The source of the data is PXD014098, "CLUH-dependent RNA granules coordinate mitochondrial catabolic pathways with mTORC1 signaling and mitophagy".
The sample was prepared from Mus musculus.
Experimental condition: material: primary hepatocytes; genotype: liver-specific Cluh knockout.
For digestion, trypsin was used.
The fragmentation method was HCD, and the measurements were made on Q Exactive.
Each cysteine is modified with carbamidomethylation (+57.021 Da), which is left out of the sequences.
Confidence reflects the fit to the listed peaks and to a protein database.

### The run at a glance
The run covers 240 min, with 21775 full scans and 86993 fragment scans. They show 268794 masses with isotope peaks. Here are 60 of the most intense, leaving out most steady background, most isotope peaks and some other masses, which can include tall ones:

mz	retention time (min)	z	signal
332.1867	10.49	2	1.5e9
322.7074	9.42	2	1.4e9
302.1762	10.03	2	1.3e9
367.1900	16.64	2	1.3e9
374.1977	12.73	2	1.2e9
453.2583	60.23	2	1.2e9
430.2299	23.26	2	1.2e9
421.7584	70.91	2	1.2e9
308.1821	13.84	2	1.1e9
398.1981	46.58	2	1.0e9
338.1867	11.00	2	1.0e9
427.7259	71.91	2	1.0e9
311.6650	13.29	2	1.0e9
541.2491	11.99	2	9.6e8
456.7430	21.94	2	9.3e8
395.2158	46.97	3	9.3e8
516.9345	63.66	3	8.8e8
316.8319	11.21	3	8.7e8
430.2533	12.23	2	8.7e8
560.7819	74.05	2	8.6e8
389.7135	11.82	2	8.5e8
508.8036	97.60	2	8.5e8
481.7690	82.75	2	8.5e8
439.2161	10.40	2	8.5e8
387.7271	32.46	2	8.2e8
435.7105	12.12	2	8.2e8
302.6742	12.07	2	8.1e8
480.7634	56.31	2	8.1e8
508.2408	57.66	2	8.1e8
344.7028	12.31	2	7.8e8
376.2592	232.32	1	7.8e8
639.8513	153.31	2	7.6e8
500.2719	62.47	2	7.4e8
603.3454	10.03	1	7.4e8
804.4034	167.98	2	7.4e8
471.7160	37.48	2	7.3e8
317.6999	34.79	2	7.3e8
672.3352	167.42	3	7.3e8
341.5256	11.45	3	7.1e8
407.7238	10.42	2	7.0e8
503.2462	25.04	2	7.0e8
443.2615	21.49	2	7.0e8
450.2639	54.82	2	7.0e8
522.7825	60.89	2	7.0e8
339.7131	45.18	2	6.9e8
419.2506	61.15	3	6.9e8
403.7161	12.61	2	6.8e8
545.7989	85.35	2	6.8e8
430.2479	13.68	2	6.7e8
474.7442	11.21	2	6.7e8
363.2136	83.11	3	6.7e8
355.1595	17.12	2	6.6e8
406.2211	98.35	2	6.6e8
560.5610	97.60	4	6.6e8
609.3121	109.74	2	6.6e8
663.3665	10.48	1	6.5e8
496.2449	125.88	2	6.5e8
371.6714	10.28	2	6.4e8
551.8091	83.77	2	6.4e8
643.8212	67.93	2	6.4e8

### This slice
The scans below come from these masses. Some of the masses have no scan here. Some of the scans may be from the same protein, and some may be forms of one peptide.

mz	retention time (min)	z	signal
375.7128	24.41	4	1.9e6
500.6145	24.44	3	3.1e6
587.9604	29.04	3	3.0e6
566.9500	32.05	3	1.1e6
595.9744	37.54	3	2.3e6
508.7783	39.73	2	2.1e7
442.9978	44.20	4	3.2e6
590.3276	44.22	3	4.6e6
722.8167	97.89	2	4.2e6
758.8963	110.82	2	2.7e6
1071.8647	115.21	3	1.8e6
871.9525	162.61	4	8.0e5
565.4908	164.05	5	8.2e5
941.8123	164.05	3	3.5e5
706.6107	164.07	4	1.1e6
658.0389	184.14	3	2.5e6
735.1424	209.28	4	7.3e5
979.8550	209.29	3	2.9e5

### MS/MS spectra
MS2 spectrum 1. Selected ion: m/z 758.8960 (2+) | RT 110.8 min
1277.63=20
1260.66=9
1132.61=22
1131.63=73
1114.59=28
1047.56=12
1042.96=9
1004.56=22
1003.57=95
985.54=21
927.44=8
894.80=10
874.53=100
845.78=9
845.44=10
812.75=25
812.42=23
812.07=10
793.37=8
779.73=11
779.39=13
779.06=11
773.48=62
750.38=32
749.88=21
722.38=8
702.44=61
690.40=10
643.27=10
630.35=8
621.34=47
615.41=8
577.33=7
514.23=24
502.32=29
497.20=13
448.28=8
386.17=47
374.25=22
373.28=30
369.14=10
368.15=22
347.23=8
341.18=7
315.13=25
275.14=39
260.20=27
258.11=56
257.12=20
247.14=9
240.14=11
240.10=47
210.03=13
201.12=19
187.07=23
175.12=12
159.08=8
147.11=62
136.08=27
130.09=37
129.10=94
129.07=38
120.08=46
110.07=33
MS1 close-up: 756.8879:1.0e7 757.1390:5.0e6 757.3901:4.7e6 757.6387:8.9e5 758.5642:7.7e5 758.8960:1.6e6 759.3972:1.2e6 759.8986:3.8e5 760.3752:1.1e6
What each peak is: 147.11 y1 +K; 260.20 y2 +L; 373.28 y3 +L; 502.32 y4 +E; 615.41 y5 +L; 702.44 y6 +S; 773.48 y7 +A; 874.53 y8 +T; 1003.57 y9 +E; 1131.63 y10 +Q; 630.35 y11(2+) +Q; 129.07 b2 +AG; 258.11 b3 +E; 386.17 b4 +Q; 514.23 b5 +Q; 643.27 b6 +E; 129.10 y1-18; 130.09 y1-17; 1114.59 y10-17; 621.34 y11-18(2+); 240.10 b3-18; 368.15 b4-18; 369.14 b4-17; 497.20 b5-17; 750.38 p-17(2+); 159.08 int. AS; 187.07 int. GE; 201.12 int. SL; 257.12 int. QQ; 315.13 int. GEQ
Peptide: AGEQQETASLELLK, probability 99%

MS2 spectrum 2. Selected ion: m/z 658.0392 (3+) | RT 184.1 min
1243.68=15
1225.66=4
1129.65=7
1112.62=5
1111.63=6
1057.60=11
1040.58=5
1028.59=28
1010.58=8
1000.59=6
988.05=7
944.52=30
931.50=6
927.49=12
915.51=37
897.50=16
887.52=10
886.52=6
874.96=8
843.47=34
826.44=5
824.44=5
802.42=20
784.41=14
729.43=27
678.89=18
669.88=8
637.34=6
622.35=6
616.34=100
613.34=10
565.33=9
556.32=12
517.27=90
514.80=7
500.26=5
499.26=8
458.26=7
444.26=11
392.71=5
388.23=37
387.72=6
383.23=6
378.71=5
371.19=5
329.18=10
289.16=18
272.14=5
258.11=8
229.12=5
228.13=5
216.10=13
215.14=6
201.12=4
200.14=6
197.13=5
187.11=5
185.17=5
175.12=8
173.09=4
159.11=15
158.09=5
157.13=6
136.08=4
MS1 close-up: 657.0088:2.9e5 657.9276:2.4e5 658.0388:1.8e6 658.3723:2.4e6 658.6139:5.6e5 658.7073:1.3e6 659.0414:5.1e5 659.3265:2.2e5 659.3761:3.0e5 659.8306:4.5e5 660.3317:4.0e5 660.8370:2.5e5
What each peak is: 175.12 y1 +R; 289.16 y3 +GG; 388.23 y4 +V; 517.27 y5 +E; 616.34 y6 +V; 729.43 y7 +L; 843.47 y8 +N; 944.52 y9 +T; 1057.60 y10 +L; 886.52 y16(2+); 258.11 b3 +EAG; 371.19 b4 +I; 802.42 b7 +RQF; 915.51 b8 +L; 458.26 b8(2+); 1028.59 b9 +L; 514.80 b9(2+); 565.33 b10(2+) +T; 1243.68 b11 +N; 622.35 b11(2+); 678.89 b12(2+) +L; 158.09 y1-17; 272.14 y3-17; 499.26 y5-18; 826.44 y8-17; 927.49 y9-17; 1040.58 y10-17; 637.34 b6-18; 784.41 b7-18; 392.71 b7-18(2+); 897.50 b8-18; 1010.58 b9-18; 1111.63 b10-18; 1112.62 b10-17; 556.32 b10-18(2+); 1225.66 b11-18; 613.34 b11-18(2+); 669.88 b12-18(2+); 173.09 a2; 887.52 a8; 1000.59 a9; 197.13 int. LT-18; 200.14 int. NL-28; 201.12 int. VE-28; 215.14 int. LT; 216.10 int. TN; 228.13 int. NL; 229.12 int. VE; 329.18 int. LTN
Peptide: EAGIRQFLLTNLVEVGGR, probability 99%

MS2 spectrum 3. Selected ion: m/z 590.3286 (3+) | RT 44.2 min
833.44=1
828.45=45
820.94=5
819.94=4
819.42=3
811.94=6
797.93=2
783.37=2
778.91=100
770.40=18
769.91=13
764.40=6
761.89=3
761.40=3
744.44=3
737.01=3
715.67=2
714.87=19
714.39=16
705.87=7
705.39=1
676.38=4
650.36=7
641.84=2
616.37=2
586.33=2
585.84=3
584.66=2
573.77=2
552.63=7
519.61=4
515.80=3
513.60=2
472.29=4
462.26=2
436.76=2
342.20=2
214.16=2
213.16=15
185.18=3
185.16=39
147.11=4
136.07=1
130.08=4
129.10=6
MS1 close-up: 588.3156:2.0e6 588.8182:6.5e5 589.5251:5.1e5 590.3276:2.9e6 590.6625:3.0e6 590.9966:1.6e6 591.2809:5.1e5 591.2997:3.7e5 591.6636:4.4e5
What each peak is: 616.37 y5; 744.44 y6 +Q; 585.84 y10(2+); 650.36 y11(2+) +E; 714.39 y12(2+) +Q; 778.91 y13(2+) +E; 519.61 y13(3+); 828.45 y14(2+) +V; 552.63 y14(3+); 213.16 b2 +IV; 342.20 b3 +E; 811.94 b14(2+); 769.91 y13-18(2+); 770.40 y13-17(2+); 819.94 y14-17(2+); 584.66 p-17(3+)
Peptide: IVEQERAAQQLRAEK, probability 99%

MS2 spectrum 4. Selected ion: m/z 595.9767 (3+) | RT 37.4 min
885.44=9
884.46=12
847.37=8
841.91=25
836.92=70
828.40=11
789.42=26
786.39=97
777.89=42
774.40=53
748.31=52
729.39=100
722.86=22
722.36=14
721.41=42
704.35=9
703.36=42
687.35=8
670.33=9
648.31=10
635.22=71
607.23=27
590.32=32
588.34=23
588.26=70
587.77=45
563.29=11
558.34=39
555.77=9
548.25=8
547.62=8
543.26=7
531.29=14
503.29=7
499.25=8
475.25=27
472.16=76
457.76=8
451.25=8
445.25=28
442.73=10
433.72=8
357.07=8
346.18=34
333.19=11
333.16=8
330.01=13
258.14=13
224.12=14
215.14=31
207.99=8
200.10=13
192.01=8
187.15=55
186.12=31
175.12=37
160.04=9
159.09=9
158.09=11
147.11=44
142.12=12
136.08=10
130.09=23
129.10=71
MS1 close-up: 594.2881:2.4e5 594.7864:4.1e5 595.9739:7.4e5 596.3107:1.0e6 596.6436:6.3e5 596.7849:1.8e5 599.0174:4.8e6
What each peak is: 147.11 y1 +K; 475.25 y4 +AQE; 588.34 y5 +L; 703.36 y6 +D; 774.40 y7 +A; 722.36 y13(2+); 786.39 y14(2+) +Q; 836.92 y15(2+) +T; 215.14 b2 +LT; 884.46 b8; 442.73 b8(2+); 129.10 y1-18; 130.09 y1-17; 258.14 y2-18; 885.44 y8-17; 777.89 y14-17(2+); 828.40 y15-17(2+); 433.72 b8-18(2+); 187.15 a2; 722.86 y13(2+) isotope
Peptide: LTQERGQAQADLAQEK, probability 99%

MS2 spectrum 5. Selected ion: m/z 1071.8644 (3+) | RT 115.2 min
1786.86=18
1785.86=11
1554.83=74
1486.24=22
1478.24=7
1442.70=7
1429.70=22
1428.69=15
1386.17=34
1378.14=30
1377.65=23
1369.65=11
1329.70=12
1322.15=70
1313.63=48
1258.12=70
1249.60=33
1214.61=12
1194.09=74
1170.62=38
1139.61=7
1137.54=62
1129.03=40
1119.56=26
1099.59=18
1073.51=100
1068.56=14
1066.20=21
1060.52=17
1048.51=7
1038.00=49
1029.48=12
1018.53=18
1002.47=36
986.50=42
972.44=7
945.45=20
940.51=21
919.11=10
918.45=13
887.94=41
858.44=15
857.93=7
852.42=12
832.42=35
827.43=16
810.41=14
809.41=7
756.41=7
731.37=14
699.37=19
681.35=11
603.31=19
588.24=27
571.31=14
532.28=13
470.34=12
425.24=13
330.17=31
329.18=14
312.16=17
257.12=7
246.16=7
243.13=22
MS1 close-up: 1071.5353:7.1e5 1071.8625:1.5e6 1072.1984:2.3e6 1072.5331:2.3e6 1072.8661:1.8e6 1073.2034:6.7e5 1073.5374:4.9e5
What each peak is: 532.28 y4; 603.31 y5 +A; 731.37 y6 +Q; 832.42 y7 +T; 1018.53 y9 +SV; 1119.56 y10 +T; 852.42 y15(2+); 887.94 y16(2+) +A; 945.45 y17(2+) +D; 1002.47 y18(2+) +N; 1038.00 y19(2+) +A; 1073.51 y20(2+) +A; 1137.54 y21(2+) +Q; 1194.09 y22(2+) +L; 1258.12 y23(2+) +Q; 1322.15 y24(2+) +Q; 1386.17 y25(2+) +Q; 1442.70 y26(2+) +L; 1486.24 y27(2+) +S; 243.13 b2 +LE; 330.17 b3 +S; 571.31 b5 +LQ; 699.37 b6 +Q; 827.43 b7 +Q; 940.51 b8 +L; 1068.56 b9 +Q; 1139.61 b10 +A; 1029.48 y19-17(2+); 1129.03 y21-17(2+); 1249.60 y23-17(2+); 1313.63 y24-17(2+); 1377.65 y25-17(2+); 312.16 b3-18; 425.24 b4-18; 681.35 b6-18; 809.41 b7-18; 810.41 b7-17; 1066.20 p-17(3+); 257.12 int. QQ; 329.18 int. SLQ
Peptide: LESLQQQLQAANDARDNAQTSVTQAQQEK, probability 99%
Probable co-eluting peptide: IADQCPSSLAIQENANALAR, charge 2, m/z 1071.54; its peaks: 246.16 y2; 588.24 b5; 858.44 y8; 986.50 y9; 1099.59 y10; 1170.62 y11; 1554.83 y15

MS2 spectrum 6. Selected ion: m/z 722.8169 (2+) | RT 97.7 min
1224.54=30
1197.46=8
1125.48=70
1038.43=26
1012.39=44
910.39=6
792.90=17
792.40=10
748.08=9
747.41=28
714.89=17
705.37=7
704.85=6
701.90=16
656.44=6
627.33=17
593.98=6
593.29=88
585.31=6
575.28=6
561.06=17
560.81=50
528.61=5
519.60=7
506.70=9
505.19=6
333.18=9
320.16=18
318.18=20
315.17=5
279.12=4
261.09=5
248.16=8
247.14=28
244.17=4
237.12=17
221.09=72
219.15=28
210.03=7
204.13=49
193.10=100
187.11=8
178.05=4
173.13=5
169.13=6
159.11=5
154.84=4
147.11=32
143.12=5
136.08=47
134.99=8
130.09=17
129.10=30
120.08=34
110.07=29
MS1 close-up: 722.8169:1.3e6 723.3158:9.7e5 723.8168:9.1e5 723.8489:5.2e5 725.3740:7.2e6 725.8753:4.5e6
What each peak is: 147.11 y1 +K; 204.13 y2 +G; 333.18 y3 +E; 1038.43 y9; 129.10 y1-18; 130.09 y1-17; 187.11 y2-17; 315.17 y3-18; 120.08 Imm-F
Peptide: KMM(ox)DAFDAWEGK, probability 70%; or KM(ox)MDAFDAWEGK, probability 20%
These differ only in where the modification sits.

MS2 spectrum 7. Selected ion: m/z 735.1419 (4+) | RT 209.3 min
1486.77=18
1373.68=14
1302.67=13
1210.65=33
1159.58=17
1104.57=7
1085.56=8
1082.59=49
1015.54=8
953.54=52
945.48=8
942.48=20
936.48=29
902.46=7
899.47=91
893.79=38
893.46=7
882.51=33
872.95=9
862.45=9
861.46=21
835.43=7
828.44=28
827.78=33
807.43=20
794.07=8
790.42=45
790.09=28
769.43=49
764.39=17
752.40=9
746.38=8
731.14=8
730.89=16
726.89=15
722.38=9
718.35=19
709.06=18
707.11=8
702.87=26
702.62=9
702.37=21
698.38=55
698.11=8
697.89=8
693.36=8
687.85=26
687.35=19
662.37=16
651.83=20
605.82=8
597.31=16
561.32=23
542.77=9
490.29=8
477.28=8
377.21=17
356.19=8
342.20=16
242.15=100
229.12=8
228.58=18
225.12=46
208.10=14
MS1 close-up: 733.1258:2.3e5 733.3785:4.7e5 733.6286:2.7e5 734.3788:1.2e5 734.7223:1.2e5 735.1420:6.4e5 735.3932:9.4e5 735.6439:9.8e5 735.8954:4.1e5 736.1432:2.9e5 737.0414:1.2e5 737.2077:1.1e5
What each peak is: 377.21 y3 +TEK; 490.29 y4 +L; 561.32 y5 +A; 698.38 y6 +H; 769.43 y7 +A; 882.51 y8 +L; 953.54 y9 +A; 477.28 y9(2+); 1082.59 y10 +E; 1210.65 y11 +Q; 605.82 y11(2+); 662.37 y12(2+) +L; 697.89 y13(2+) +A; 709.06 y19(3+); 790.09 y21(3+) +NE; 827.78 y22(3+) +L; 861.46 y23(3+) +T; 899.47 y24(3+) +N; 242.15 b2 +LQ; 356.19 b3 +N; 752.40 y7-17; 597.31 y11-17(2+); 862.45 y16-18(2+); 225.12 b2-17; 730.89 p-17(4+); 229.12 int. VE; 731.14 p-17(4+) isotope
Peptide: LQNTLNEQRVEFAALQEALAHALTEK, probability 99%

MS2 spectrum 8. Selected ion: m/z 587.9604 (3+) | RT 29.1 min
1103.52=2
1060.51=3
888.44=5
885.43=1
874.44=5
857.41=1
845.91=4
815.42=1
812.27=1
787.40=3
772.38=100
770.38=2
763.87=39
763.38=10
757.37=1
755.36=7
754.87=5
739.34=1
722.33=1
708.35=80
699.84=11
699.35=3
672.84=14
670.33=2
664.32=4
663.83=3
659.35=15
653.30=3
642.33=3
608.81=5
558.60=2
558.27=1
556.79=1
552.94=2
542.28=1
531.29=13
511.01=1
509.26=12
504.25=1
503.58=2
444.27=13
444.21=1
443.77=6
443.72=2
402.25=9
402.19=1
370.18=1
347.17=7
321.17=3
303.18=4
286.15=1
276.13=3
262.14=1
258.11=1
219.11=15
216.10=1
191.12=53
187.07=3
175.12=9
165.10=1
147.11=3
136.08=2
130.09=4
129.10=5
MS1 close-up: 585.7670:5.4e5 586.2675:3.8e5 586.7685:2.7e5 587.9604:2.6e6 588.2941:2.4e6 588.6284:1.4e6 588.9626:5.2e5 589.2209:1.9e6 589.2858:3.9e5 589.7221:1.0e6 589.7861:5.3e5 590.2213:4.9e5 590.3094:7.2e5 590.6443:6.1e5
What each peak is: 175.12 y1 +R; 303.18 y2 +Q; 402.25 y3 +V; 531.29 y4 +E; 659.35 y5 +Q; 787.40 y6 +Q; 874.44 y7 +S; 1060.51 y9 +GE; 608.81 y10(2+) +R; 672.84 y11(2+) +Q; 708.35 y12(2+) +A; 772.38 y13(2+) +Q; 845.91 y14(2+) +F; 219.11 b2 +AF; 347.17 b3 +Q; 888.44 b8; 1103.52 b10 +SQ; 286.15 y2-17; 642.33 y5-17; 321.17 y5-18(2+); 770.38 y6-17; 857.41 y7-17; 663.83 y11-18(2+); 664.32 y11-17(2+); 699.35 y12-18(2+); 699.84 y12-17(2+); 763.38 y13-18(2+); 763.87 y13-17(2+); 191.12 a2; 187.07 int. GE; 216.10 int. SQ; 258.11 int. QE; 276.13 int. FQ
Peptide: AFQAQRGESQQEVQR, probability 99%

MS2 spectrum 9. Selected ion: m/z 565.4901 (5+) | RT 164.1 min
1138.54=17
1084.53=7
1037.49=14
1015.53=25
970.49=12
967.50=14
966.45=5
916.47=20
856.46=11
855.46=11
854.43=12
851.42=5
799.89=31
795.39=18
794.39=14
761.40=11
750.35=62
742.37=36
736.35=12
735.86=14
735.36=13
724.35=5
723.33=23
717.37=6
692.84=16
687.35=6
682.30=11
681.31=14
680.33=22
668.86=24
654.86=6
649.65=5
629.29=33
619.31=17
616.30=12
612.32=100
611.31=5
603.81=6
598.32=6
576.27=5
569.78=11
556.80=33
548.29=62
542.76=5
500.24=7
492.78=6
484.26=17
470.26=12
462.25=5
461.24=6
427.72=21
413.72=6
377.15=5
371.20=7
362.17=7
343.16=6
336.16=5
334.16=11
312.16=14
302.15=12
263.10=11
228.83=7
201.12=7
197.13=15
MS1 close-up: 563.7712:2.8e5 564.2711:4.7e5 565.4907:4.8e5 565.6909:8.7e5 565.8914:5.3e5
What each peak is: 371.20 y3 +HSK; 500.24 y4 +E; 629.29 y5 +E; 742.37 y6 +I; 855.46 y7 +L; 970.49 y8 +D; 1084.53 y9 +N; 542.76 y9(2+); 616.30 y10(2+) +F; 680.33 y12(2+) +GA; 717.37 b6; 854.43 b7 +H; 427.72 b7(2+); 967.50 b8 +L; 484.26 b8(2+); 548.29 b9(2+) +Q; 612.32 b10(2+) +Q; 668.86 b11(2+) +L; 761.40 b13(2+) +QG; 735.36 y13-18(2+); 735.86 y13-17(2+); 603.81 b10-17(2+); 343.16 int. NDL; 377.15 int. FND; 856.46 y7 isotope
Peptide: VREFANHLQQLQGAFNDLIEEHSK, probability 99%

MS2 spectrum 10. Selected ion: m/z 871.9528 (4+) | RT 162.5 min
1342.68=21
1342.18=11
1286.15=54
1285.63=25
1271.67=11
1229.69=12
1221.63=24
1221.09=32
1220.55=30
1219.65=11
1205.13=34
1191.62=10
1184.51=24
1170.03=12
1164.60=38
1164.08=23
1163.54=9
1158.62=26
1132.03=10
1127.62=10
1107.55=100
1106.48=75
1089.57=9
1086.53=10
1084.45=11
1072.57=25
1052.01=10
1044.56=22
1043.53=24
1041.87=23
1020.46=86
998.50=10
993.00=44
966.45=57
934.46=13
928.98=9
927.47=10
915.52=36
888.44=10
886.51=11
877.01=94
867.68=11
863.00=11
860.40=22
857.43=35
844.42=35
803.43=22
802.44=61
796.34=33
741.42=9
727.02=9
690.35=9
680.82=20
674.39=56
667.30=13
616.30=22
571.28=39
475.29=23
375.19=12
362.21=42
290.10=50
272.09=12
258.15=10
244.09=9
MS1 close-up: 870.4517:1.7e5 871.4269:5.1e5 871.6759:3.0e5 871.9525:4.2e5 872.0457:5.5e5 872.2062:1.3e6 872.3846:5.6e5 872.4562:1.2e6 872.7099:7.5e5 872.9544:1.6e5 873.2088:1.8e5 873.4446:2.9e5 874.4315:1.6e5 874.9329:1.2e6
What each peak is: 362.21 y3 +SQK; 475.29 y4 +L; 674.39 y6 +AQ; 802.44 y7 +Q; 915.52 y8 +L; 1044.56 y9 +E; 1158.62 y10 +N; 1271.67 y11 +L; 1127.62 y19(2+); 1191.62 y20(2+) +Q; 1089.57 y28(3+); 888.44 b8; 616.30 b11(2+) +SQQ; 680.82 b12(2+) +E; 928.98 b16(2+); 993.00 b17(2+) +Q; 1043.53 b18(2+) +T; 1107.55 b19(2+) +Q; 1164.08 b20(2+) +L; 1285.63 b22(2+) +NE; 857.43 b22(3+); 1342.18 b23(2+) +L; 1041.87 b27(3+); 258.15 y2-17; 867.68 p-17(4+); 1342.68 b23(2+) isotope
Peptide: AFQAQRGESQQEVQRLQTQLNELQAQLSQK, probability 99%

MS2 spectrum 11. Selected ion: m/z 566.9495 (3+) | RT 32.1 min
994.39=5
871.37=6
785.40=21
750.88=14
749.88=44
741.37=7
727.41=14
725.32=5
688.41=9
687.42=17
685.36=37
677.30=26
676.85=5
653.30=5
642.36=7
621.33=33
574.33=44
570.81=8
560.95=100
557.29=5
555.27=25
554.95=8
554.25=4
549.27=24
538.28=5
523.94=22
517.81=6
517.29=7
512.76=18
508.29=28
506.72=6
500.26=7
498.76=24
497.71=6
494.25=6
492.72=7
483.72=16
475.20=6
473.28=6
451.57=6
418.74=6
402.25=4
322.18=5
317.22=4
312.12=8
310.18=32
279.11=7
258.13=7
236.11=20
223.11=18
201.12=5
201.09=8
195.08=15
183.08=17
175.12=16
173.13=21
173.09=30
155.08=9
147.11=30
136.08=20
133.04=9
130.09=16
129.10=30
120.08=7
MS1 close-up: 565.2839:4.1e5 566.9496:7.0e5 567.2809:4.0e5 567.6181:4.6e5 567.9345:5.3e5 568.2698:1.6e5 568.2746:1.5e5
What each peak is: 175.12 y1 +R; 402.25 y3 +QV; 473.28 y4 +A; 574.33 y5 +T; 687.42 y6 +L; 570.81 y9(2+) +CRH; 621.33 y10(2+) +T; 685.36 y11(2+) +Q; 749.88 y12(2+) +E; 500.26 y12(3+); 785.40 y13(2+) +A; 523.94 y13(3+); 201.09 b2 +EA; 506.72 b8(2+); 676.85 y11-17(2+); 741.37 y12-17(2+); 183.08 b2-18; 312.12 b3-18; 497.71 b8-18(2+); 554.25 b9-18(2+); 173.09 a2; 560.95 p-18(3+); 133.04 Imm-C(cam)
Peptide: EAEQTCRHLTAQVR, probability 99%

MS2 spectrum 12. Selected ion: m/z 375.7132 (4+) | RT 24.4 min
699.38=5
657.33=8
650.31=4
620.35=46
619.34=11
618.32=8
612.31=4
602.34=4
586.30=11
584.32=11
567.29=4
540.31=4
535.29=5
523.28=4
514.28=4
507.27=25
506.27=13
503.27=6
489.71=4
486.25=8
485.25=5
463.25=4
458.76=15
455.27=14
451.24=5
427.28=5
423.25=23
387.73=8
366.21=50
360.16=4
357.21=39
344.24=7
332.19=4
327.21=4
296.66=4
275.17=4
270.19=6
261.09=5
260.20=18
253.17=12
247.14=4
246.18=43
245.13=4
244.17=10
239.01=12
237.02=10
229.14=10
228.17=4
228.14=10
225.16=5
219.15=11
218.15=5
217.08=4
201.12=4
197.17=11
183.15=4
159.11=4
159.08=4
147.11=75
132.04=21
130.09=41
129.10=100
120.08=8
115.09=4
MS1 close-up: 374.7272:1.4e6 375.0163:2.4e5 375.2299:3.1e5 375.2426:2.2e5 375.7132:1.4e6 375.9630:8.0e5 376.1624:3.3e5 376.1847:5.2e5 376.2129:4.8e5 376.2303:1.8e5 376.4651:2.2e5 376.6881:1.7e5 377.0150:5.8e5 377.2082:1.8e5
What each peak is: 147.11 y1 +K; 260.20 y2 +L; 387.73 y6(2+); 423.25 y7(2+) +A; 458.76 y8(2+) +A; 523.28 y9(2+) +E; 270.19 b2 +LR; 327.21 b3 +G; 455.27 b4 +Q; 228.14 b4(2+); 584.32 b5 +E; 129.10 y1-18; 130.09 y1-17; 514.28 y9-18(2+); 253.17 b2-17; 567.29 b5-17; 612.31 b11-17(2+); 427.28 a4
Peptide: LRGQEAAQRTELK, probability 99%

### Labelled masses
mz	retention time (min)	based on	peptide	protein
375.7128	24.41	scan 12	LRGQEAAQRTELK	Numa1
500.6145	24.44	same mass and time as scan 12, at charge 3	LRGQEAAQRTELK	Numa1
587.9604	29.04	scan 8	AFQAQRGESQQEVQR	Numa1
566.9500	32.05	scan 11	EAEQTCRHLTAQVR	Numa1
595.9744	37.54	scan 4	LTQERGQAQADLAQEK	Numa1
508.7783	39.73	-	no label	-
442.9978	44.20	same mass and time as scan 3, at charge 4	IVEQERAAQQLRAEK	Numa1
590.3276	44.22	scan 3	IVEQERAAQQLRAEK	Numa1
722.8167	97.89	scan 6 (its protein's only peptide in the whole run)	KMM(ox)DAFDAWEGK (site uncertain)	Kctd18 (rests on one peptide)
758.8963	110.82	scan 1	AGEQQETASLELLK	Numa1
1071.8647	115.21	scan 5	LESLQQQLQAANDARDNAQTSVTQAQQEK	Numa1
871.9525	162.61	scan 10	AFQAQRGESQQEVQRLQTQLNELQAQLSQK	Numa1
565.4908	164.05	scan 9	VREFANHLQQLQGAFNDLIEEHSK	Numa1
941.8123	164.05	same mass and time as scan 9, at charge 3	VREFANHLQQLQGAFNDLIEEHSK	Numa1
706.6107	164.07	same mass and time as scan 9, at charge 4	VREFANHLQQLQGAFNDLIEEHSK	Numa1
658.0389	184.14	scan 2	EAGIRQFLLTNLVEVGGR	Abhd11
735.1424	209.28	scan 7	LQNTLNEQRVEFAALQEALAHALTEK	Numa1
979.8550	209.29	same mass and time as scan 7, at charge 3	LQNTLNEQRVEFAALQEALAHALTEK	Numa1

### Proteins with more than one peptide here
- Scans 1, 3, 4, 5, 7, 8, 9, 10, 11 and 12: 10 peptides of Nuclear mitotic apparatus protein 1 (Numa1, E9Q7G0). These scans cover residues 325-348, 611-639, 913-926, 996-1011, 1021-1046, 1056-1068, 1412-1426, 1556-1585 and 1650-1663 of its 2094 residues.